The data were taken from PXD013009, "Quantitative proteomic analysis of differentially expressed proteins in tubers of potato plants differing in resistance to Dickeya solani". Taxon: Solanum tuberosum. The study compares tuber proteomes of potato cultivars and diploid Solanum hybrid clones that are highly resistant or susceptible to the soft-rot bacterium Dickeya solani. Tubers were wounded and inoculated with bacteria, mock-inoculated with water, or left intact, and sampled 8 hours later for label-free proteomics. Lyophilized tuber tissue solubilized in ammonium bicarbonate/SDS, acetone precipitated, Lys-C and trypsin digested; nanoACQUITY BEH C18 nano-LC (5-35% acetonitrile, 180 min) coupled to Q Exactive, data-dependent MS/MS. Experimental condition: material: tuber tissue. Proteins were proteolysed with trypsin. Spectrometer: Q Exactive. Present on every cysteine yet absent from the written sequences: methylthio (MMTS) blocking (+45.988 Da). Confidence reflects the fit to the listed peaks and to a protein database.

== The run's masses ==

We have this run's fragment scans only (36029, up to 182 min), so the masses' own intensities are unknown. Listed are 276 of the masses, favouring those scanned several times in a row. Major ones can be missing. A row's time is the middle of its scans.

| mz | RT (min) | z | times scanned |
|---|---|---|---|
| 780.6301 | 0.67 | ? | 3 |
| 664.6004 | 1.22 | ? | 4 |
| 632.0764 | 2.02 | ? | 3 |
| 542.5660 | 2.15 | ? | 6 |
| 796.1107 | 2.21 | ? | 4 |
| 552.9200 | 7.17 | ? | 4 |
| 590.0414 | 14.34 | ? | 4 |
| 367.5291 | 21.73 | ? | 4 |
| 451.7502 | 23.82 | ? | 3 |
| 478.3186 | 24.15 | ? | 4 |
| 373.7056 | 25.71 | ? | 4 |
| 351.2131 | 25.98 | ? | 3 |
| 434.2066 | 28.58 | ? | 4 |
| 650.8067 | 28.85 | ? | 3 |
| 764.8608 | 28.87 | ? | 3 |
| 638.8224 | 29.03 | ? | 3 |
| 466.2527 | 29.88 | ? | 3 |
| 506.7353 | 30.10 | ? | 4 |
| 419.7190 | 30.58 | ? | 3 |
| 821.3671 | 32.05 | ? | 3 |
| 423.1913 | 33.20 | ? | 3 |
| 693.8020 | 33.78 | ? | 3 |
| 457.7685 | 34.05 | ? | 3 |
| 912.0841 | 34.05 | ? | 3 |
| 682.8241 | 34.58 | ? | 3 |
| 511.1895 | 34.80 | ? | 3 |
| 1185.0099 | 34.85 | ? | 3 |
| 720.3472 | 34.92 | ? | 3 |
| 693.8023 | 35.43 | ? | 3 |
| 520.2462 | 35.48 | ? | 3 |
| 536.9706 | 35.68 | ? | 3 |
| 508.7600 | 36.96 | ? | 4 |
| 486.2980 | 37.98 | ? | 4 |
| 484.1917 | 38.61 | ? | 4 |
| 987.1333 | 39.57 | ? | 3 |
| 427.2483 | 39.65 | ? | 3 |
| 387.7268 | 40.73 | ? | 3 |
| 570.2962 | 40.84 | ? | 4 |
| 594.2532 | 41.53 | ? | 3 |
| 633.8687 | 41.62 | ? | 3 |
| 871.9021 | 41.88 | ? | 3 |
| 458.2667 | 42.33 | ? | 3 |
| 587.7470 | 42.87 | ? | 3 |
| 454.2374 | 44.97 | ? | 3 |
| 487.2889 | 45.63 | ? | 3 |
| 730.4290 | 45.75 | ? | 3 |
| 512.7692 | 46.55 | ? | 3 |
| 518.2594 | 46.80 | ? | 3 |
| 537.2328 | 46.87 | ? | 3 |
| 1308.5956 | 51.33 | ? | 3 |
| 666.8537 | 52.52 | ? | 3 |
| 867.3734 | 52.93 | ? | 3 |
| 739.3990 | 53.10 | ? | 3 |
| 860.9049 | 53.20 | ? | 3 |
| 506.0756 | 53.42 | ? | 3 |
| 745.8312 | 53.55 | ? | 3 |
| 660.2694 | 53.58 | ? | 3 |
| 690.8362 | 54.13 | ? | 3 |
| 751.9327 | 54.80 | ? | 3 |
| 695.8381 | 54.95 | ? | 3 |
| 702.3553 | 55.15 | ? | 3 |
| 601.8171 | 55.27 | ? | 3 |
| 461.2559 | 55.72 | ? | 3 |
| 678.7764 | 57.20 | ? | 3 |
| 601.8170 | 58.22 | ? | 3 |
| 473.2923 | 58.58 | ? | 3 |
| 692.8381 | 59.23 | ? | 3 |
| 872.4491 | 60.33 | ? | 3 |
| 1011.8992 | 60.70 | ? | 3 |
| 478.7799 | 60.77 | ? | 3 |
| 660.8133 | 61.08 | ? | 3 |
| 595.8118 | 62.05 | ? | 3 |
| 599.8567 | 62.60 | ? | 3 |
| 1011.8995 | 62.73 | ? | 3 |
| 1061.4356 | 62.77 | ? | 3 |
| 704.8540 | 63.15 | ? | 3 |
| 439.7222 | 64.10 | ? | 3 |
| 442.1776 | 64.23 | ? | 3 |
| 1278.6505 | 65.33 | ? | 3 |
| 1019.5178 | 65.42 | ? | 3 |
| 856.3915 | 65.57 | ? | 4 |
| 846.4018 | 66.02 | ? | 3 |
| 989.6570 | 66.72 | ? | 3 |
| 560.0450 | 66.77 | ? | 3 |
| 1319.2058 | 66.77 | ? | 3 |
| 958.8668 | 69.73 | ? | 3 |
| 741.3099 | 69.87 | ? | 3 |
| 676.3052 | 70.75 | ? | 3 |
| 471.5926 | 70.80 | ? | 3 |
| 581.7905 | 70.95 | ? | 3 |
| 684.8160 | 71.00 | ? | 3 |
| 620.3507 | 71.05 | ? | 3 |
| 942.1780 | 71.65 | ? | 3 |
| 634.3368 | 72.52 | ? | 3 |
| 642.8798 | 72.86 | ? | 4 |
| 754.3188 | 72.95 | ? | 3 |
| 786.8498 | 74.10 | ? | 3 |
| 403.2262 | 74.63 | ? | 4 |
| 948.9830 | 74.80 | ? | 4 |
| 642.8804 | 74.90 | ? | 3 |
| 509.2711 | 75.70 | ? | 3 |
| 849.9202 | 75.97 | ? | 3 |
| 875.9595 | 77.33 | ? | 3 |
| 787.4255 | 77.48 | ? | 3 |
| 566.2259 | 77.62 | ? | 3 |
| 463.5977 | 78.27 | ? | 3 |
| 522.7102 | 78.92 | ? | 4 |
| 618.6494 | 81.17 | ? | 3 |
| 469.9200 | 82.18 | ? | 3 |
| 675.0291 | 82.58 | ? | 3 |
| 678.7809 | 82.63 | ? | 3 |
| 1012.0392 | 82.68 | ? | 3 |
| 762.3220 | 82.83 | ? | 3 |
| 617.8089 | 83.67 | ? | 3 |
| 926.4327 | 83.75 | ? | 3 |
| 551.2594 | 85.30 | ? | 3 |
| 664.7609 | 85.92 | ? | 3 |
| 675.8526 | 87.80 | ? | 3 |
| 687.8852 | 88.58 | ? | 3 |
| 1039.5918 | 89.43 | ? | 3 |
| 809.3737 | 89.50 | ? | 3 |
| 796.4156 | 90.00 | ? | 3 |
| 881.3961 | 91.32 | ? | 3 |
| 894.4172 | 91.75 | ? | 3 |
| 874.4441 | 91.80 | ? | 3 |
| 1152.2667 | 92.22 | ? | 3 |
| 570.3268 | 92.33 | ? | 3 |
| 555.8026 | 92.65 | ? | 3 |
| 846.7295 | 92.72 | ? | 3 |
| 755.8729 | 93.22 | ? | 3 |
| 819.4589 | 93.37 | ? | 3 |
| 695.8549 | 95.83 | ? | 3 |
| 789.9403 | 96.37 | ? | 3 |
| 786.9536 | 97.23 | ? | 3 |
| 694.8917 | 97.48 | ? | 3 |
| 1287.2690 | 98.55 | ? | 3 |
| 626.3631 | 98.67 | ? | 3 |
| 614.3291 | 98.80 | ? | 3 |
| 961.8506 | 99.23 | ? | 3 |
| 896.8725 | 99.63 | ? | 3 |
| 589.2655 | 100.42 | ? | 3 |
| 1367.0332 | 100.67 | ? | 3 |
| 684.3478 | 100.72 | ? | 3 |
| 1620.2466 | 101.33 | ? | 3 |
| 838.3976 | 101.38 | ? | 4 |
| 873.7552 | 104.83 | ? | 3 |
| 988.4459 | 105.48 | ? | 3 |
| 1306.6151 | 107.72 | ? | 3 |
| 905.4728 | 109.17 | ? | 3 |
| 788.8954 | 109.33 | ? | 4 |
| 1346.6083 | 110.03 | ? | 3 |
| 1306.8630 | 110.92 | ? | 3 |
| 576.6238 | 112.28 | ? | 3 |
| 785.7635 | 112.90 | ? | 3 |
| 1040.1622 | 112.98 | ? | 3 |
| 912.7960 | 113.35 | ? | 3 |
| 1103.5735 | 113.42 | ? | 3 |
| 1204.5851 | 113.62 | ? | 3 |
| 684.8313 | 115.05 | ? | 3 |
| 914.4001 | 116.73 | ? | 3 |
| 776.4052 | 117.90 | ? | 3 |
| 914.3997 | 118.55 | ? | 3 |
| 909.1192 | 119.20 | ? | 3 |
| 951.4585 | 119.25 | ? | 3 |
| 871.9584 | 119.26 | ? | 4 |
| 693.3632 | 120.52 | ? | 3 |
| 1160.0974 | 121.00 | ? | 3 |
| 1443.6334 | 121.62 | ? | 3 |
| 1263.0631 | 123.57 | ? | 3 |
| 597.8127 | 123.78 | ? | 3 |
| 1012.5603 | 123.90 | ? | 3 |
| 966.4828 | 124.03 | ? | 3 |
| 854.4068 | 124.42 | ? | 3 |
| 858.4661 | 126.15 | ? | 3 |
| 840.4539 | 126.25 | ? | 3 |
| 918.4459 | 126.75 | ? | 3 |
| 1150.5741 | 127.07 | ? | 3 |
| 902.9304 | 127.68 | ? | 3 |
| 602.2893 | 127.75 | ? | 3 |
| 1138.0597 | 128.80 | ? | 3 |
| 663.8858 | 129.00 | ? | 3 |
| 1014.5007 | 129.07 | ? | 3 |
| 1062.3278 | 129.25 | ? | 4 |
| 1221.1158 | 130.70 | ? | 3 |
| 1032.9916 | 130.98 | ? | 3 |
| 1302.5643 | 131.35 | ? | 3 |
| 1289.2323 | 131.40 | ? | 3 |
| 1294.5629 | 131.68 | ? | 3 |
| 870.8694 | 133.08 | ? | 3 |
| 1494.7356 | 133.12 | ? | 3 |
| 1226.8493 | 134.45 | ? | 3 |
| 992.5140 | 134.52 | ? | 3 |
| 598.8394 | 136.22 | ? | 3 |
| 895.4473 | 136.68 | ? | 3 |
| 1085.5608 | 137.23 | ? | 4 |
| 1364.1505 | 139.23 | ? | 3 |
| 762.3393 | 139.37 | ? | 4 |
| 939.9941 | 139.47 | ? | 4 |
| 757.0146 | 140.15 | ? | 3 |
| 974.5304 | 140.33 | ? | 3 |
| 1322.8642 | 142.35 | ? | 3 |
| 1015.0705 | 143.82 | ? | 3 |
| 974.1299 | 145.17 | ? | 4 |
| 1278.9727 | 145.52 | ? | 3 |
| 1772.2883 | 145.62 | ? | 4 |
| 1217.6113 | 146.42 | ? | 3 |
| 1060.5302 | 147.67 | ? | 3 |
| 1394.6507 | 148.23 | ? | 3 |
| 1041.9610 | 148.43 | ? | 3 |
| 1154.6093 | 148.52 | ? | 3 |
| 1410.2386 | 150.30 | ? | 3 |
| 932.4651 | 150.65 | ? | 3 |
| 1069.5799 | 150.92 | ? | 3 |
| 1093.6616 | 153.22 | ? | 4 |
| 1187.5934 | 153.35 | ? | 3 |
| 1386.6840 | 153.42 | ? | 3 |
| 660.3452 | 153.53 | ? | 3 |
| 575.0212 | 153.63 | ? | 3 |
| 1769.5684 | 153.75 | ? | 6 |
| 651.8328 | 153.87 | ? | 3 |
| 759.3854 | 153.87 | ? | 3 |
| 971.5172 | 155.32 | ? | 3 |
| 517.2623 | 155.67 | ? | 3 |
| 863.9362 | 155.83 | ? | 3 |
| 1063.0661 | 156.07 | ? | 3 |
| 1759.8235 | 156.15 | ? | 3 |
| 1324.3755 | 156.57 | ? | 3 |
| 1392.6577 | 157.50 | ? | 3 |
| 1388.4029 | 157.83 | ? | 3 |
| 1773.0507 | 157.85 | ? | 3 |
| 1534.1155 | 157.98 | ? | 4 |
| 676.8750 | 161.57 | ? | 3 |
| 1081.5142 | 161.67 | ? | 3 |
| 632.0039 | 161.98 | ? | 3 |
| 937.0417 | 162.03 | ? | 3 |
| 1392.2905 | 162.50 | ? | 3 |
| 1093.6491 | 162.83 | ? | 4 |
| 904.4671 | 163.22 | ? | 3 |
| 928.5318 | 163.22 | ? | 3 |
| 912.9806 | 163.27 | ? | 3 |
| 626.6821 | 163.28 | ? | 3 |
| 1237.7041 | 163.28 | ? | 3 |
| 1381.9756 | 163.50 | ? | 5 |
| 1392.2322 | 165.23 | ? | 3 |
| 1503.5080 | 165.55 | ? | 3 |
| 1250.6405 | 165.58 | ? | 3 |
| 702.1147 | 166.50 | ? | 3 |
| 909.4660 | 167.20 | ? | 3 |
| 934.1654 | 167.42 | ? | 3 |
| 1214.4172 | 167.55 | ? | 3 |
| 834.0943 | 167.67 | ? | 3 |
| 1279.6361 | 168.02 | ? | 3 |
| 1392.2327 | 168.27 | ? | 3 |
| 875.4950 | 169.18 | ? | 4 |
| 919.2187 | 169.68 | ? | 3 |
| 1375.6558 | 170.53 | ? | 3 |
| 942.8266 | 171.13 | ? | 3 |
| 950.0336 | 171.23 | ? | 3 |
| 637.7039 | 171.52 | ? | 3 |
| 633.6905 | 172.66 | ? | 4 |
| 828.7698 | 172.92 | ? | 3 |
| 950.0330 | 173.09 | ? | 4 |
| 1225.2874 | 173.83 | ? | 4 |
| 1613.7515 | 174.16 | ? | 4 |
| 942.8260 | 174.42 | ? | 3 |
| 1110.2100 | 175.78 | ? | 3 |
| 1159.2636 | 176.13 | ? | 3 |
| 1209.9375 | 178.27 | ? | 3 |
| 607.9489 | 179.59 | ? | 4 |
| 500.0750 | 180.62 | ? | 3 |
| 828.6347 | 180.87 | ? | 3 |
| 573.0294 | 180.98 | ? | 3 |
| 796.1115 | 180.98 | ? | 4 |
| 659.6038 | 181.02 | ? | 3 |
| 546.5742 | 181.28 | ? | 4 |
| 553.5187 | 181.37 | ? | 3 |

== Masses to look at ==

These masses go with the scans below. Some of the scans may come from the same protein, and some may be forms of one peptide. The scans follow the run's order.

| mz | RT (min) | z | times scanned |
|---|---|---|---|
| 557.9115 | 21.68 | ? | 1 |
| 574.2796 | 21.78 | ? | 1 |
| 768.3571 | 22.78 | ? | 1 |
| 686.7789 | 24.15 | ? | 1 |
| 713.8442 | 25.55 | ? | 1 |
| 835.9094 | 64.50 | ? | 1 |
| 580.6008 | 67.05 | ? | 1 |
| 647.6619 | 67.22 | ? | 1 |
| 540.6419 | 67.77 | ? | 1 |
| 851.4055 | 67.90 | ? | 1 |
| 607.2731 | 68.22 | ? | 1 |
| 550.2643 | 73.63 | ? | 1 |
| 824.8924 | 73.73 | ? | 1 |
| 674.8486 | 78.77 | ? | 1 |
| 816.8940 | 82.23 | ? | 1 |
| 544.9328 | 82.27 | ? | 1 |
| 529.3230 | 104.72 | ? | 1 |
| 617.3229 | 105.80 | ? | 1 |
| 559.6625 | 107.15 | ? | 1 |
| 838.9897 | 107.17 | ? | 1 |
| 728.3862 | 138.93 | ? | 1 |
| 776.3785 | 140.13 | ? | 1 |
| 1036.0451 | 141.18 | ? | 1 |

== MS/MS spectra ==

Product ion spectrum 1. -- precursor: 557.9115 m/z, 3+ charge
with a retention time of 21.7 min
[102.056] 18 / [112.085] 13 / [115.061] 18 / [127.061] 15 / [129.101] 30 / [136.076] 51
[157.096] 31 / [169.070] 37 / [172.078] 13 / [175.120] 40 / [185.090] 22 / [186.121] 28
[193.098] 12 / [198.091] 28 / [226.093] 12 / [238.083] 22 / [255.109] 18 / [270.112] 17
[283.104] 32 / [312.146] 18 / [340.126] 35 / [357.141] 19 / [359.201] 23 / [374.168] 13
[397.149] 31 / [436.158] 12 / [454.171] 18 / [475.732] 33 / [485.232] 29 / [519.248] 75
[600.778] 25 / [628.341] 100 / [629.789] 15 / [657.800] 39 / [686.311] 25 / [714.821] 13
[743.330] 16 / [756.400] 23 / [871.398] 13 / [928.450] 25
Likeliest peptide: EGGGGGGYSGGGGGYGGGRR, probability 90%
Source protein: Putative glycine-rich RNA binding protein-like (Q2VCI6)
Matched peaks: a1 (102.056); imm(Y) (136.076); y1 (175.120); b4-18 (283.104); b5-18 (340.126); b6-18 (397.149); b7-18 (454.171); y11^2 (475.732); y12^2 (519.248); y13^2 (600.778); y15^2 (657.800); y16^2 (686.311); y17^2 (714.821); y18^2 (743.330)

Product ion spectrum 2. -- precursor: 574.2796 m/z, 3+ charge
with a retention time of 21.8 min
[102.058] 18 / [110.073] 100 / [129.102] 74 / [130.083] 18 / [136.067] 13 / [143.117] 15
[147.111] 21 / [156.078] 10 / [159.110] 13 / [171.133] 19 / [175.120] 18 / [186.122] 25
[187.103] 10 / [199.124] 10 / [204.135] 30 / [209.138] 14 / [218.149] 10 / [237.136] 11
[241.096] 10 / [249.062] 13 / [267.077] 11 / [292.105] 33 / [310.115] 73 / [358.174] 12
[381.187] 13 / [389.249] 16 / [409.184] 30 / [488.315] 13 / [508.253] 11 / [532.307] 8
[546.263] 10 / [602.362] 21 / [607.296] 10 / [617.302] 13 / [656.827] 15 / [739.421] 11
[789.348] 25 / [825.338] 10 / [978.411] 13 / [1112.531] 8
Likeliest peptide: GDHVVSEEEHNVGKGK, probability 99%
Source protein: Pathogenesis related protein 10 (Q8LRU6)
Matched peaks: imm(H) (110.073); y1-18 (129.102); y1 (147.111); y2-18 (186.122); y2 (204.135); internal HV-28 (209.138); internal HV (237.136); b3-18 (292.105); b3 (310.115); a4 (381.187); y4 (389.249); b4 (409.184); y5 (488.315); b5 (508.253); y6 (602.362); y11^2 (607.296); y12^2 (656.827); y7 (739.421)
Likely interfering peptide: GNSVGDAGGAADR [z=2] - y1 (175.120); b4 (358.174); y6 (546.263); y7 (617.302); y9 (789.348)

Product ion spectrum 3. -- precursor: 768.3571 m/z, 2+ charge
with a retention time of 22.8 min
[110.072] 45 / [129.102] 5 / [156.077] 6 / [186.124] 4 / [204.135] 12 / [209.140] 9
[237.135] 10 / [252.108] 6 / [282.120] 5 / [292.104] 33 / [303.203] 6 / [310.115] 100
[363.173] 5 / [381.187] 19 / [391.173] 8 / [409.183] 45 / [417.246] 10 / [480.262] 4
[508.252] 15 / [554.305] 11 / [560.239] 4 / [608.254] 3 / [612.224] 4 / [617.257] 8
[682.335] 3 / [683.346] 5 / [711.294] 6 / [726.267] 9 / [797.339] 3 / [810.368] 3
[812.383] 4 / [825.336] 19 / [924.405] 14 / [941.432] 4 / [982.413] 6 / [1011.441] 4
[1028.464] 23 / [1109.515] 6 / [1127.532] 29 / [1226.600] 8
Relative to scan 2, this peptide measures about 185.12 Da lighter. Shared peaks include that scan's b3, b4, b5 and y2. Moved by the same mass: that scan's y5 to 303.203 (y3 here), y6 to 417.246 (y4 here), y7 to 554.305 (y5 here).
Likeliest peptide: GDHVVSEEEHNVGK, probability 99%
Source protein: Pathogenesis related protein 10 (Q8LRU6)
Matched peaks: imm(H) (110.072); y1-18 (129.102); y2-18 (186.124); y2 (204.135); internal HV-28 (209.140); internal HV (237.135); internal HN (252.108); a3 (282.120); b3-18 (292.104); y3 (303.203); b3 (310.115); a4 (381.187); b4-18 (391.173); b4 (409.183); y4 (417.246); b5 (508.252); y5 (554.305); b10^2 (560.239); b11-18^2 (608.254); b11^2 (617.257); y12^2 (682.335); y6 (683.346); y7 (812.383); y8-17 (924.405); y8 (941.432); b9 (982.413); y9-17 (1011.441); y9 (1028.464); y10-18 (1109.515); y10 (1127.532); y11 (1226.600)

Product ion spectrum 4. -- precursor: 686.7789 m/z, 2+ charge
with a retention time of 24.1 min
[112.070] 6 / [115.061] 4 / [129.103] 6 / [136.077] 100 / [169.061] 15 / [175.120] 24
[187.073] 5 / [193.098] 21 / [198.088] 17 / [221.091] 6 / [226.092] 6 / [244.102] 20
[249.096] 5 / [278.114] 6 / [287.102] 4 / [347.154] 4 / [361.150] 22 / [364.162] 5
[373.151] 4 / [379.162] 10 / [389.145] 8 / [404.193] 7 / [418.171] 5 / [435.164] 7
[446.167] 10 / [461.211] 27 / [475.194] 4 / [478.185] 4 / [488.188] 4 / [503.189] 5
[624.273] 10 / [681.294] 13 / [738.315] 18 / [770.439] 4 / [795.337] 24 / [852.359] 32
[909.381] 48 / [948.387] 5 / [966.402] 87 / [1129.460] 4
Likeliest peptide: EGGYGGGGGGYGGGDR, probability 99%
Source protein: Putative glycine-rich RNA binding protein-like (Q2VCI6)
Matched peaks: imm(Y) (136.077); b2-18 (169.061); y1 (175.120); b2 (187.073); internal GY-28 (193.098); internal GY (221.091); internal GGY (278.114); y8-17^2 (361.150); b4-18 (389.145); y4 (404.193); y10-17^2 (418.171); b5-18 (446.167); y5 (461.211); y12-17^2 (475.194); b6-18 (503.189); y6 (624.273); y7 (681.294); y8 (738.315); y9 (795.337); y10 (852.359); y11 (909.381); y12-18 (948.387); y12 (966.402); y13 (1129.460)

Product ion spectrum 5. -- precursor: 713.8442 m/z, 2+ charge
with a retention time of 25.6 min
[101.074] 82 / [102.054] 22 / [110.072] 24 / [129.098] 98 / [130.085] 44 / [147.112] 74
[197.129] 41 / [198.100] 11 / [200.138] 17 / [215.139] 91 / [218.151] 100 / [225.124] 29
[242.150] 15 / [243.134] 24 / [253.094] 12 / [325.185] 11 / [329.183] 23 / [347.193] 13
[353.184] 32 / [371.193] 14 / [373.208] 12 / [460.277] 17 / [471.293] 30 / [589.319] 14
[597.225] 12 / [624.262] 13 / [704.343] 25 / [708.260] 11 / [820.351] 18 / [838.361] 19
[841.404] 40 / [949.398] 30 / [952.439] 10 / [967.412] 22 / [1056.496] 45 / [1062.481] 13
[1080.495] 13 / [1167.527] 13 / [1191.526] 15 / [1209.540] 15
Likeliest peptide: ELQSQHDELEAK, probability 99%
Source protein: Nucleosome assembly protein (KY290_019295, A0ABQ7VIT8)
Matched peaks: a1 (102.054); imm(H) (110.072); y1-17 (130.085); y1 (147.112); y2-18 (200.138); a2 (215.139); y2 (218.151); b2-18 (225.124); internal LQ (242.150); b2 (243.134); internal HD (253.094); y3-18 (329.183); y3 (347.193); b3-18 (353.184); b3 (371.193); y4 (460.277); y5 (589.319); y6 (704.343); b7 (838.361); y7 (841.404); b8-18 (949.398); y8-17 (952.439); b8 (967.412); y9 (1056.496); b9-18 (1062.481); b9 (1080.495); y10-17 (1167.527); b10-18 (1191.526); b10 (1209.540)

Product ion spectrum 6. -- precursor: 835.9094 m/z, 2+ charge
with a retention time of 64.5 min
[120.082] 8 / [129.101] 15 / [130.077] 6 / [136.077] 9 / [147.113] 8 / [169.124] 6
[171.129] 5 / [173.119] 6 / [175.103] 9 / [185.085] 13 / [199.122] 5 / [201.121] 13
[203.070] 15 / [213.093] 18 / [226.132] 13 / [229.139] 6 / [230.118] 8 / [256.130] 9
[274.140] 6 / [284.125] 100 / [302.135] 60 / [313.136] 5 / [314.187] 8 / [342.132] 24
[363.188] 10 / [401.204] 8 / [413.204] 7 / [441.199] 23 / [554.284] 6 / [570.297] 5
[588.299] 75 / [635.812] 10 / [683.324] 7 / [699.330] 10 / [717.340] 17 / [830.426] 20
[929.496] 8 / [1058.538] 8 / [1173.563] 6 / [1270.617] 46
Likeliest peptide: DSVVPDEVIEPQSEK, probability 99%
Source protein: Hydrogen peroxide induced protein 1 (KY290_018219, A0ABQ7VDL2)
Matched peaks: y1-18 (129.101); y1 (147.113); a3 (274.140); b3-18 (284.125); b3 (302.135); internal PDE (342.132); y3 (363.188); b4 (401.204); internal VPDE (441.199); internal PDEVI (554.284); y5 (588.299); y11^2 (635.812); internal PDEVIE (683.324); y6-18 (699.330); y6 (717.340); y7 (830.426); y8 (929.496); y9 (1058.538); y10 (1173.563); y11 (1270.617)

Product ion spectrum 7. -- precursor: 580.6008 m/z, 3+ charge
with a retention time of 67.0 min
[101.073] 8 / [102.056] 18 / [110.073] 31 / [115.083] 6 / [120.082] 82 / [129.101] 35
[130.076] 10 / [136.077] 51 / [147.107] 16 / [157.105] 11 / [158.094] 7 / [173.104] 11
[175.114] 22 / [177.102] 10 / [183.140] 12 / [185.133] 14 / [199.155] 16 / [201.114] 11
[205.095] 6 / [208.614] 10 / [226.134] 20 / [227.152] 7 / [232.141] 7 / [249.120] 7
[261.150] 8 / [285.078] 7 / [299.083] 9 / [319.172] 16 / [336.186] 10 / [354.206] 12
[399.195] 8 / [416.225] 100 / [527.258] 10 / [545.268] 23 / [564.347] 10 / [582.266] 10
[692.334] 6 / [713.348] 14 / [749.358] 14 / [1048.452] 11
Likeliest peptide: KPQPICYDGFEPSGR, probability 99%
Source protein: tyrosine--tRNA ligase (KY290_003235, A0ABQ7WSC1)
Matched peaks: imm(E) (102.056); imm(F) (120.082); imm(Y) (136.077); y1-17 (158.094); internal GF-28 (177.102); internal GF (205.095); y4^2 (208.614); b4^2 (226.134); y2 (232.141); y3 (319.172); y4-17 (399.195); y4 (416.225); y5-18 (527.258); y5 (545.268); b5 (564.347); y6 (692.334); b6 (713.348); y7 (749.358); b9 (1048.452)

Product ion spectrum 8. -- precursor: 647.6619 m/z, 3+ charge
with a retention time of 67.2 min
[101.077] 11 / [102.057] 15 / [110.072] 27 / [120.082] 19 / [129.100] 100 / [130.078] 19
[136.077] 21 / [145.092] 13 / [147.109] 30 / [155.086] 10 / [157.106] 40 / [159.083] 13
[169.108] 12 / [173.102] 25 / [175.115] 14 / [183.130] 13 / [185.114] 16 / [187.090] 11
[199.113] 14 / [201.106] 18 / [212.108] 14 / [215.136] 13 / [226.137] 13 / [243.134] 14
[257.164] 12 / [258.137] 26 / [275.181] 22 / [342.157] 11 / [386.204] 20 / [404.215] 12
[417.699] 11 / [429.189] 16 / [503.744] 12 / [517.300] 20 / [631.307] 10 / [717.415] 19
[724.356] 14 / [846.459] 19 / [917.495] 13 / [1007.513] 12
Likeliest peptide: GFHSPPATGATAESILEQK, probability 90%
Source protein: Hydrogen peroxide induced protein 1 (KY290_018219, A0ABQ7VDL2)
Matched peaks: imm(E) (102.057); imm(H) (110.072); imm(F) (120.082); b2-18 (187.090); b3 (342.157); y3-18 (386.204); y3 (404.215); b9-18^2 (417.699); b4 (429.189); b11-18^2 (503.744); y4 (517.300); y6 (717.415); y7 (846.459); y8 (917.495)

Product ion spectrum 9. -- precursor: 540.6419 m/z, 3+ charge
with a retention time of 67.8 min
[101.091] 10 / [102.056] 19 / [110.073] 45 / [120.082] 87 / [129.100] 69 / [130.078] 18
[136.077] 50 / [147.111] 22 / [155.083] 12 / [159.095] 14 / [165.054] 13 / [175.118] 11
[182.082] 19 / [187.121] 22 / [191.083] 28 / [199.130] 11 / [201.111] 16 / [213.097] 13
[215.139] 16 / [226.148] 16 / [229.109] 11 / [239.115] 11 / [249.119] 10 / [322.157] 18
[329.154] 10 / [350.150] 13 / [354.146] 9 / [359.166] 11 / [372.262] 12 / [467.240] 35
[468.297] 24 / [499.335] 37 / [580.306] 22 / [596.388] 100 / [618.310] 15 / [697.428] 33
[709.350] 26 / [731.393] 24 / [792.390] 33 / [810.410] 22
Likeliest peptide: HTDILETLTPPVRK, probability 99%
Source protein: Nucleosome assembly protein (KY290_019295, A0ABQ7VIT8)
Matched peaks: imm(E) (102.056); imm(H) (110.073); y1 (147.111); b2 (239.115); b3 (354.146); y4 (499.335); b5 (580.306); y5 (596.388); y6 (697.428); b6 (709.350); b7-18 (792.390); b7 (810.410)

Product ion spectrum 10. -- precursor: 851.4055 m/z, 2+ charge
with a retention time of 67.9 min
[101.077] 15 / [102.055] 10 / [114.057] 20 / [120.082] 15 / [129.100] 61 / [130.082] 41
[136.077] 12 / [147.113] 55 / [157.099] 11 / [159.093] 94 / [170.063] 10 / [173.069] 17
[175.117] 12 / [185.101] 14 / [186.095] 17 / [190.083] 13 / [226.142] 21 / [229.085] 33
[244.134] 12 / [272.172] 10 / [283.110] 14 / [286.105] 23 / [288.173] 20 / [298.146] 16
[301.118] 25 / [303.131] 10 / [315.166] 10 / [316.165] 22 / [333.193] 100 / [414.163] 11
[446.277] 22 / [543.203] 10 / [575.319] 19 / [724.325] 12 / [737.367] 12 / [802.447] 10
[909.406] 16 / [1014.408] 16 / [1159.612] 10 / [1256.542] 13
Likeliest peptide: (+42.01)-ADGQENDKNIEIWK, probability 99%
Source protein: Eukaryotic peptide chain release factor subunit 1-3-like (Q2VCK6)
Matched peaks: imm(E) (102.055); b1 (114.057); y1 (147.113); imm(W) (159.093); b2 (229.085); b3 (286.105); y2-17 (316.165); y2 (333.193); b4 (414.163); y3 (446.277); b5 (543.203); y4 (575.319); y12^2 (737.367); y6 (802.447); b9 (1014.408); y9 (1159.612); b11 (1256.542)

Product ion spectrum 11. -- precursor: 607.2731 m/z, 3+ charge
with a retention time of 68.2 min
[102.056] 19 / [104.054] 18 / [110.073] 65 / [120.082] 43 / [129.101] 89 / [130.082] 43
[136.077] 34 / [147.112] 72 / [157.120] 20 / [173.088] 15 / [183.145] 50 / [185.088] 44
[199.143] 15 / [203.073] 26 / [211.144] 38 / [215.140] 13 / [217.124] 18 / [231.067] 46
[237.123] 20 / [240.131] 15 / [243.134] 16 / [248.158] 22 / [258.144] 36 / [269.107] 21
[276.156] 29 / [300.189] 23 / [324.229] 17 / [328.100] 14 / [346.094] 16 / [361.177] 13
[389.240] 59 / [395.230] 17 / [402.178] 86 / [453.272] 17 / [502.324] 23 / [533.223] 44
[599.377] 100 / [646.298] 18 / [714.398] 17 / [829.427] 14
Likeliest peptide: TYHMIDDDDDPILEK, probability 99%
Source protein: Nucleosome assembly protein (KY290_019295, A0ABQ7VIT8)
Matched peaks: imm(E) (102.056); imm(M) (104.054); imm(H) (110.073); y1-18 (129.101); imm(Y) (136.077); y1 (147.112); internal PI (211.144); internal LE-28 (215.140); a2 (237.123); internal LE (243.134); y2-18 (258.144); internal HM (269.107); y2 (276.156); y5^2 (300.189); internal PIL (324.229); y3 (389.240); b3 (402.178); internal PILE (453.272); y4 (502.324); b4 (533.223); y5 (599.377); b5 (646.298); y6 (714.398); y7 (829.427)

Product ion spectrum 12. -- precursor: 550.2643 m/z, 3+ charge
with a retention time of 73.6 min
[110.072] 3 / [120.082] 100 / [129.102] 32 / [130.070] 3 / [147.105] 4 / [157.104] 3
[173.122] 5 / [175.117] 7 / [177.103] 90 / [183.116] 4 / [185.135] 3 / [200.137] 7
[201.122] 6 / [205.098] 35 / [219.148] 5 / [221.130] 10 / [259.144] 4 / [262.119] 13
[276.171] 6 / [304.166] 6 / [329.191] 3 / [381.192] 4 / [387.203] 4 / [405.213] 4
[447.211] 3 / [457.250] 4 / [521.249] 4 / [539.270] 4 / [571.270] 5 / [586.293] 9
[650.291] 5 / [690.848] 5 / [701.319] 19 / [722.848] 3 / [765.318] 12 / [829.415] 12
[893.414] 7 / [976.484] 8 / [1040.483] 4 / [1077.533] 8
Likeliest peptide: GFGFVTFKDEQAM(+15.99)R, probability 99%
Source protein: Putative glycine-rich RNA binding protein-like (Q2VCI6)
Matched peaks: imm(F) (120.082); y1 (175.117); a2 (177.103); internal VT (201.122); b2 (205.098); b3 (262.119); internal FK (276.171); internal GFV (304.166); y3-64 (329.191); internal GFVT (405.213); y7^2 (447.211); y4-64 (457.250); y4 (521.249); y9-64^2 (539.270); y9^2 (571.270); y5-64 (586.293); y5 (650.291); y12-64^2 (690.848); y6-64 (701.319); y12^2 (722.848); y6 (765.318); y7-64 (829.415); y7 (893.414); y8-64 (976.484); y8 (1040.483); y9-64 (1077.533)

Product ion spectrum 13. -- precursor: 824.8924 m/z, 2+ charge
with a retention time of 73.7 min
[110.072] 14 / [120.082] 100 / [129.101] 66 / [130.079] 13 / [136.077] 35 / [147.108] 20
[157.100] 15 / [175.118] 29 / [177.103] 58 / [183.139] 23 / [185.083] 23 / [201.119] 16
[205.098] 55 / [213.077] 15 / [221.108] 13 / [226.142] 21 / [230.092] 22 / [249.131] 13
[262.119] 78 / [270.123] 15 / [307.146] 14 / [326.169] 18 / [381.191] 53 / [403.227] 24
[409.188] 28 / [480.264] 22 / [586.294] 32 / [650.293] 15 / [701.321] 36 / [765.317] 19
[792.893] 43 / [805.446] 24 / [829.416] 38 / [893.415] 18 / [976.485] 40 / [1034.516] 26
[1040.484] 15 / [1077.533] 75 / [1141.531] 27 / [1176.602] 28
Same neutral mass as scan 12, at another charge and at about the same time. Shared peaks include scan 12's b2, b3, y1, y5, y6, y7 and y8.
Likeliest peptide: GFGFVTFKDEQAM(+15.99)R, probability 99%
Source protein: Putative glycine-rich RNA binding protein-like (Q2VCI6)
Matched peaks: imm(F) (120.082); y1 (175.118); a2 (177.103); b2 (205.098); b3 (262.119); a4 (381.191); b4 (409.188); y5-64 (586.294); y5 (650.293); y6-64 (701.321); y6 (765.317); p-64^2 (792.893); y7-64 (829.416); y7 (893.415); y8-64 (976.485); y8 (1040.484); y9-64 (1077.533); y9 (1141.531); y10-64 (1176.602)

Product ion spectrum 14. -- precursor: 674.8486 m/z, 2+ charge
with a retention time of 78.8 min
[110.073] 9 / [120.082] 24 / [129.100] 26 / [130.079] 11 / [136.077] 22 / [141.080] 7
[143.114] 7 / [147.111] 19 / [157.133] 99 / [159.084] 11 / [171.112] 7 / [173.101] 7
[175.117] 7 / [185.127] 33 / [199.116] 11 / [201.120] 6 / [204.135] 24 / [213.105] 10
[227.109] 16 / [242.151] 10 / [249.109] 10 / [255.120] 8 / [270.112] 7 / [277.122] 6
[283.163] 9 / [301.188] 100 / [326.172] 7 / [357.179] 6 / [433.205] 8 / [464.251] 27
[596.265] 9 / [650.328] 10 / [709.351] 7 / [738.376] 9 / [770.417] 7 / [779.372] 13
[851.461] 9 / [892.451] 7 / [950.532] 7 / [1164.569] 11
Likeliest peptide: AIGTNIEWYPGK, probability 99%
Source protein: Nucleosome assembly protein (KY290_019295, A0ABQ7VIT8)
Matched peaks: imm(Y) (136.077); y1 (147.111); a2 (157.133); internal IG (171.112); b2 (185.127); y2 (204.135); b3 (242.151); y3 (301.188); internal NIE (357.179); y4 (464.251); y5 (650.328); y6 (779.372); y7 (892.451); y10 (1164.569)

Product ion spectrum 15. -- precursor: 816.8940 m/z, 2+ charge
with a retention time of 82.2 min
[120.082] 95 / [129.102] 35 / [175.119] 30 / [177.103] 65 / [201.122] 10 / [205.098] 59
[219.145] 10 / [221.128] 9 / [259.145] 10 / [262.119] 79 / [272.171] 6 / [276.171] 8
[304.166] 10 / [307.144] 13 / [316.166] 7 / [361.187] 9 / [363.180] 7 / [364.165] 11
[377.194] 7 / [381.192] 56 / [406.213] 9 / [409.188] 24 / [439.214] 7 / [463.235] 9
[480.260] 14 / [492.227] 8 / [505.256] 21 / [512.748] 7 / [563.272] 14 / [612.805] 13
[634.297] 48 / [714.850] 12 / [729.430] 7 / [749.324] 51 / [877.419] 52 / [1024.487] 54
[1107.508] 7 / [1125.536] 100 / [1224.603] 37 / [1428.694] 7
Relative to scan 13, this peptide measures about 16.00 Da lighter. The peaks in common include that scan's b2, b3, b4 and y1. Moved by the same mass: scan 13's y5 to 634.297, y6 to 749.324, y7 to 877.419, y8 to 1024.487, y9 to 1125.536.
Likeliest peptide: GFGFVTFKDEQAMR, probability 99%
Source protein: Putative glycine-rich RNA binding protein-like (Q2VCI6)
Matched peaks: imm(F) (120.082); y1 (175.119); a2 (177.103); internal VT (201.122); b2 (205.098); b3 (262.119); internal FK (276.171); internal GFV (304.166); y3 (377.194); a4 (381.192); b4 (409.188); y7^2 (439.214); y4 (505.256); y8^2 (512.748); y9^2 (563.272); y10^2 (612.805); y5 (634.297); y12^2 (714.850); y6 (749.324); y7 (877.419); y8 (1024.487); y9 (1125.536); y10 (1224.603); y12 (1428.694)

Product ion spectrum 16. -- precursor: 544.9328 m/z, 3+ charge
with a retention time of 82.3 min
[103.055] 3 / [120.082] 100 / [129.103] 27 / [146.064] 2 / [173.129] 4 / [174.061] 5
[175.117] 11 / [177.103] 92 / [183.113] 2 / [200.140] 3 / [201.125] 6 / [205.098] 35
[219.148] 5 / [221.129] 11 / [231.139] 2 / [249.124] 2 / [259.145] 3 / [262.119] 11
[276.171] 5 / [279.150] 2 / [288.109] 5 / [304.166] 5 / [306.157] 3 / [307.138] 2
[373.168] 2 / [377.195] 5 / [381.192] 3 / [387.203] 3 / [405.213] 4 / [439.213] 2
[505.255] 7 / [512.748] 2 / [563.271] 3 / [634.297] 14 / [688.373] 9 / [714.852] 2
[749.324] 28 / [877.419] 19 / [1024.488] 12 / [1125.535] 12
Same neutral mass as scan 15, at another charge and at about the same time. Recurring here: scan 15's y6, y7, y7^2, y8, y8^2, y9, y9^2 and y12^2.
Likeliest peptide: GFGFVTFKDEQAMR, probability 99%
Source protein: Putative glycine-rich RNA binding protein-like (Q2VCI6)
Matched peaks: imm(F) (120.082); internal VT-28 (173.129); y1 (175.117); a2 (177.103); internal VT-18 (183.113); internal VT (201.125); b2 (205.098); internal TF-28 (221.129); internal TF (249.124); b3 (262.119); internal FK (276.171); internal GFV (304.166); y2 (306.157); y3 (377.195); internal GFVT (405.213); y7^2 (439.213); y4 (505.255); y8^2 (512.748); y9^2 (563.271); y5 (634.297); y12^2 (714.852); y6 (749.324); y7 (877.419); y8 (1024.488); y9 (1125.535)

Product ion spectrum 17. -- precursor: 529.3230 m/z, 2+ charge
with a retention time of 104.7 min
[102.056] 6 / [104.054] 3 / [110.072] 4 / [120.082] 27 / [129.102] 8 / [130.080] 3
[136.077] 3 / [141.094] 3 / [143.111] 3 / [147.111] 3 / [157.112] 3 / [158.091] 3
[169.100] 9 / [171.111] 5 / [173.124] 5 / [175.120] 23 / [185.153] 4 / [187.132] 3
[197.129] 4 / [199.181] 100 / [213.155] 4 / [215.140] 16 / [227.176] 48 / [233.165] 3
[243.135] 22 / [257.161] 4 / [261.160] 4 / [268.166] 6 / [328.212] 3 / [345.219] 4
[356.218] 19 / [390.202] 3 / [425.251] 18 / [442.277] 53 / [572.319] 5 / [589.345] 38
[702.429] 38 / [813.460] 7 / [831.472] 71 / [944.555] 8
Likeliest peptide: LLELFPAVR, probability 99%
Source protein: Uncharacterized protein (LOC102604686, M1D390)
Matched peaks: imm(E) (102.056); imm(F) (120.082); y1-17 (158.091); internal AV (171.111); y1 (175.120); a2 (199.181); internal LE-28 (215.140); b2 (227.176); internal LF-28 (233.165); internal LE (243.135); y2-17 (257.161); internal LF (261.160); internal PAV (268.166); b3 (356.218); internal ELF (390.202); y4-17 (425.251); y4 (442.277); y5-17 (572.319); y5 (589.345); y6 (702.429); y7-18 (813.460); y7 (831.472); y8 (944.555)

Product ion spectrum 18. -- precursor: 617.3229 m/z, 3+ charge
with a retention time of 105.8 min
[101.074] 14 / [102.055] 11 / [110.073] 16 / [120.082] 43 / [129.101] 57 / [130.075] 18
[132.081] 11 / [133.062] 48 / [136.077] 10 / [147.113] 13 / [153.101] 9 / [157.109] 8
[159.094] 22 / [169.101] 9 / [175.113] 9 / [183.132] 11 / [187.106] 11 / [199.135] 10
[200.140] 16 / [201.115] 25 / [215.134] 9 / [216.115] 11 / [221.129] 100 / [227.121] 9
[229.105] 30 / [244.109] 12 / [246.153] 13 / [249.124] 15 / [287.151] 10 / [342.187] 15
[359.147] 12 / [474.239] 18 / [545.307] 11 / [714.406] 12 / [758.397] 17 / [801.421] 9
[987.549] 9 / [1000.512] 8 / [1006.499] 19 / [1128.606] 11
Likeliest peptide: TFFRPLEDLEKPMLN, probability 90%
Source protein: Hydrogen peroxide induced protein 1 (KY290_018219, A0ABQ7VDL2)
Matched peaks: imm(E) (102.055); imm(F) (120.082); y1 (133.062); a2 (221.129); b2 (249.124); internal PML (342.187); y4 (474.239); y13^2 (801.421); b8 (1006.499)

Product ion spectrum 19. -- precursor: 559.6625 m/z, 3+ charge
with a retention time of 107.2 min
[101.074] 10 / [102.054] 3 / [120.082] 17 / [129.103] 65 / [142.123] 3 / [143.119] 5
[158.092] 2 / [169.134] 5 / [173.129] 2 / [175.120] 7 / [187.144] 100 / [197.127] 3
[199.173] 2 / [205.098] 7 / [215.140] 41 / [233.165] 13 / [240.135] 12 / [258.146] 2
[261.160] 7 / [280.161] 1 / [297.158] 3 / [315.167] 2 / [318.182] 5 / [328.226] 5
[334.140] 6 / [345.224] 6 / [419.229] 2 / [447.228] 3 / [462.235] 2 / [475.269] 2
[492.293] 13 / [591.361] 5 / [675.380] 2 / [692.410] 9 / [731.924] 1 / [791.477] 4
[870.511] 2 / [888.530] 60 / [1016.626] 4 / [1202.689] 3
Likeliest peptide: TLLFGEKPVTVFGIR, probability 99%
Source protein: Glyceraldehyde-3-phosphate dehydrogenase (KY290_030252, A0ABQ7UN19)
Matched peaks: imm(E) (102.054); imm(F) (120.082); y1-17 (158.092); y1 (175.120); a2 (187.144); b2-18 (197.127); internal FG (205.098); b2 (215.140); internal LF-28 (233.165); internal EK-18 (240.135); internal EK (258.146); internal LF (261.160); internal GEK-18 (297.158); internal GEK (315.167); internal LFG (318.182); b3 (328.226); internal FGE (334.140); y3 (345.224); internal FGEK (462.235); y4-17 (475.269); y4 (492.293); y5 (591.361); y12^2 (675.380); y6 (692.410); y13^2 (731.924); y7 (791.477); y8-18 (870.511); y8 (888.530); y9 (1016.626); y11 (1202.689)

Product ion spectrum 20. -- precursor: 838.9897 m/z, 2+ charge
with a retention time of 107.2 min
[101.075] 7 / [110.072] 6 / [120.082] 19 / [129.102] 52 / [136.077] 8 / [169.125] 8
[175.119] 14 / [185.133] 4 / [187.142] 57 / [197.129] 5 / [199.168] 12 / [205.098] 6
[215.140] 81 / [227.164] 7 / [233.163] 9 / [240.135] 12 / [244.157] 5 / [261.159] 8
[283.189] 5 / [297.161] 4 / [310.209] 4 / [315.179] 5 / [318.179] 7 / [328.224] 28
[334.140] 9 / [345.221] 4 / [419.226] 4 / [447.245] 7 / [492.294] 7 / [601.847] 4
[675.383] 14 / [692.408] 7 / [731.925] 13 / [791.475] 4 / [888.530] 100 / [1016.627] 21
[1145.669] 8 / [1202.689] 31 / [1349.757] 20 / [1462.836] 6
The same neutral mass as scan 19, in a different charge state and at about the same time. Shared peaks include scan 19's y4, y6, y7, y8, y9, y11, y12^2 and y13^2.
Likeliest peptide: TLLFGEKPVTVFGIR, probability 99%
Source protein: Glyceraldehyde-3-phosphate dehydrogenase (KY290_030252, A0ABQ7UN19)
Matched peaks: imm(F) (120.082); y1 (175.119); a2 (187.142); b2-18 (197.129); internal FG (205.098); b2 (215.140); internal LF-28 (233.163); internal LF (261.159); b3-18 (310.209); internal LFG (318.179); b3 (328.224); internal FGE (334.140); y3 (345.221); y4 (492.294); y11^2 (601.847); y12^2 (675.383); y6 (692.408); y13^2 (731.925); y7 (791.475); y8 (888.530); y9 (1016.627); y10 (1145.669); y11 (1202.689); y12 (1349.757); y13 (1462.836)

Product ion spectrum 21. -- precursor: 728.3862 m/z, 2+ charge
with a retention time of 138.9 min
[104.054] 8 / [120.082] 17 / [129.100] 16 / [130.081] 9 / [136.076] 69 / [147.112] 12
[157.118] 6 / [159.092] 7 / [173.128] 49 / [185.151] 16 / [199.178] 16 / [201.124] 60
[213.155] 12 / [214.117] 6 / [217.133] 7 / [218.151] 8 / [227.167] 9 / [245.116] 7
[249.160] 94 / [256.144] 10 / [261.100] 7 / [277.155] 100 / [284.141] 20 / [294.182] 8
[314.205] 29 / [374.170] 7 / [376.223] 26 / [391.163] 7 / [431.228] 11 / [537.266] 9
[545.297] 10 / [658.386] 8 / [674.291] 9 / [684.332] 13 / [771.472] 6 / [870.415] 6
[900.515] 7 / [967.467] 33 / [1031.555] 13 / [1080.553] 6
Likeliest peptide: YIVLPWFNEFK, probability 99%
Source protein: tyrosine--tRNA ligase (KY290_003235, A0ABQ7WSC1)
Matched peaks: imm(F) (120.082); imm(Y) (136.076); y1 (147.112); imm(W) (159.092); a2 (249.160); internal PW-28 (256.144); b2 (277.155); internal PW (284.141); y2 (294.182); b3 (376.223); internal FNE (391.163); y4 (537.266); internal PWFNE (674.291); y5 (684.332); y6 (870.415); y7 (967.467); y8 (1080.553)

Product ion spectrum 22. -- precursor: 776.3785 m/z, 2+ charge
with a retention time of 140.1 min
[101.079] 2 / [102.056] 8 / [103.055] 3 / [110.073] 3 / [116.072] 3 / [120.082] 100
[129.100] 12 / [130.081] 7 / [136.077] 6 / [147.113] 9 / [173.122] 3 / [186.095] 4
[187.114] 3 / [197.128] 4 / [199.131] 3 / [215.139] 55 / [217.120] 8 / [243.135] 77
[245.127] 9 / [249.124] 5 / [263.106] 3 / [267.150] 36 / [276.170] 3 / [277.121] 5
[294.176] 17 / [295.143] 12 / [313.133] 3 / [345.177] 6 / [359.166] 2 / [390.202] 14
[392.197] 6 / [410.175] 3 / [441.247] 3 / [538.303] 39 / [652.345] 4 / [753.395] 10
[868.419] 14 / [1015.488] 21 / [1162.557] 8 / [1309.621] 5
Likeliest peptide: LEFFFDTNPFFK, probability 99%
Source protein: Nucleosome assembly protein (KY290_019295, A0ABQ7VIT8)
Matched peaks: imm(E) (102.056); imm(F) (120.082); y1 (147.113); a2 (215.139); b2 (243.135); internal PF (245.127); internal FF-28 (267.150); y2-18 (276.170); internal FF (295.143); b3 (390.202); internal PFF (392.197); y3 (441.247); y4 (538.303); y5 (652.345); y6 (753.395); y7 (868.419); y8 (1015.488); y9 (1162.557); y10 (1309.621)

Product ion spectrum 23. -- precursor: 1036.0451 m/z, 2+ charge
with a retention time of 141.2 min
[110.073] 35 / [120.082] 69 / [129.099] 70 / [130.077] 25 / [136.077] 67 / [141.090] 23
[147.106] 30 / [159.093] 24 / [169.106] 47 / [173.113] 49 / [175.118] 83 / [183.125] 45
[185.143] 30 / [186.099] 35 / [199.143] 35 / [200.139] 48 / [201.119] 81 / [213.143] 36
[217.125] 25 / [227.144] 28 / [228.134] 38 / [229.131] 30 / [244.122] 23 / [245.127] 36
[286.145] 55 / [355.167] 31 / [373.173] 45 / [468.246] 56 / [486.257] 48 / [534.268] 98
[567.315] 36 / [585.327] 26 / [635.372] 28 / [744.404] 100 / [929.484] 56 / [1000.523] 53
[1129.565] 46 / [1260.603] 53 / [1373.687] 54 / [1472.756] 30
Likeliest peptide: ISLGDIVLMEAGQPLPFDR, probability 99%
Source protein: Arginine biosynthesis bifunctional protein ArgJ, chloroplastic (KY290_035749, A0ABQ7TSJ9)
Matched peaks: imm(F) (120.082); y1 (175.118); internal PF (245.127); internal SLGD (373.173); b5-18 (468.246); b5 (486.257); y4 (534.268); y6 (744.404); y8 (929.484); y9 (1000.523); y10 (1129.565); y11 (1260.603); y12 (1373.687); y13 (1472.756)

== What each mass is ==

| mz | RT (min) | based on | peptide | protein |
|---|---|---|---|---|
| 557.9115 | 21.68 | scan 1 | EGGGGGGYSGGGGGYGGGRR | Putative glycine-rich RNA binding protein-like (Q2VCI6) |
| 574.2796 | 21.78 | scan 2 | GDHVVSEEEHNVGKGK | Pathogenesis related protein 10 (Q8LRU6) |
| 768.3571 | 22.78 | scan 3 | GDHVVSEEEHNVGK | Pathogenesis related protein 10 (Q8LRU6) |
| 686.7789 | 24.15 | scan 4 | EGGYGGGGGGYGGGDR | Putative glycine-rich RNA binding protein-like (Q2VCI6) |
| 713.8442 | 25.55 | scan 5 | ELQSQHDELEAK | Nucleosome assembly protein (A0ABQ7VIT8) |
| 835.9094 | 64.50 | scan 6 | DSVVPDEVIEPQSEK | Hydrogen peroxide induced protein 1 (A0ABQ7VDL2) |
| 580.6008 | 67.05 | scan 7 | KPQPICYDGFEPSGR | tyrosine--tRNA ligase (A0ABQ7WSC1) |
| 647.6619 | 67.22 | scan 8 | GFHSPPATGATAESILEQK | Hydrogen peroxide induced protein 1 (A0ABQ7VDL2) |
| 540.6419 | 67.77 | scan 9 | HTDILETLTPPVRK | Nucleosome assembly protein (A0ABQ7VIT8) |
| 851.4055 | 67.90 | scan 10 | (+42.01)-ADGQENDKNIEIWK | Eukaryotic peptide chain release factor subunit 1-3-like (Q2VCK6) |
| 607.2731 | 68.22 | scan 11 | TYHMIDDDDDPILEK | Nucleosome assembly protein (A0ABQ7VIT8) |
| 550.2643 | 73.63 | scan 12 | GFGFVTFKDEQAM(+15.99)R | Putative glycine-rich RNA binding protein-like (Q2VCI6) |
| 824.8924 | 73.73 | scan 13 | GFGFVTFKDEQAM(+15.99)R | Putative glycine-rich RNA binding protein-like (Q2VCI6) |
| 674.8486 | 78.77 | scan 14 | AIGTNIEWYPGK | Nucleosome assembly protein (A0ABQ7VIT8) |
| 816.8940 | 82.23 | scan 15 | GFGFVTFKDEQAMR | Putative glycine-rich RNA binding protein-like (Q2VCI6) |
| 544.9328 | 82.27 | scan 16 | GFGFVTFKDEQAMR | Putative glycine-rich RNA binding protein-like (Q2VCI6) |
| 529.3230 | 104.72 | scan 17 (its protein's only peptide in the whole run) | LLELFPAVR | Uncharacterized protein (M1D390) (rests on one peptide) |
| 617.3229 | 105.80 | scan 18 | TFFRPLEDLEKPMLN | Hydrogen peroxide induced protein 1 (A0ABQ7VDL2) |
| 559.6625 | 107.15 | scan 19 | TLLFGEKPVTVFGIR | Glyceraldehyde-3-phosphate dehydrogenase (A0ABQ7UN19) |
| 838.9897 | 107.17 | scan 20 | TLLFGEKPVTVFGIR | Glyceraldehyde-3-phosphate dehydrogenase (A0ABQ7UN19) |
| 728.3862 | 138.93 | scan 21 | YIVLPWFNEFK | tyrosine--tRNA ligase (A0ABQ7WSC1) |
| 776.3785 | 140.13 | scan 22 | LEFFFDTNPFFK | Nucleosome assembly protein (A0ABQ7VIT8) |
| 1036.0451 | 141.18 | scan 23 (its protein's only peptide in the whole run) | ISLGDIVLMEAGQPLPFDR | Arginine biosynthesis bifunctional protein ArgJ, chloroplastic (A0ABQ7TSJ9) (rests on one peptide) |

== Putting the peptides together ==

- Scans 1, 4, 12, 13, 15 and 16: 3 peptides of Putative glycine-rich RNA binding protein-like (Q2VCI6). These scans cover residues 48-61 and 123-158 of its 178 residues.
- Scans 2 and 3: 2 peptides of Pathogenesis related protein 10 (Q8LRU6). These scans cover residues 15-30 of its 50 residues.
- Scans 5, 9, 11, 14 and 22: 5 peptides of Nucleosome assembly protein (KY290_019295, A0ABQ7VIT8). These scans cover residues 49-62, 69-80, 180-191 and 198-224 of its 371 residues.
- Scans 6, 8 and 18: 3 peptides of Hydrogen peroxide induced protein 1 (KY290_018219, A0ABQ7VDL2). These scans cover residues 56-70 and 94-127 of its 127 residues.
- Scans 7 and 21: 2 peptides of tyrosine--tRNA ligase (KY290_003235, A0ABQ7WSC1). These scans cover residues 72-86 and 311-321 of its 395 residues.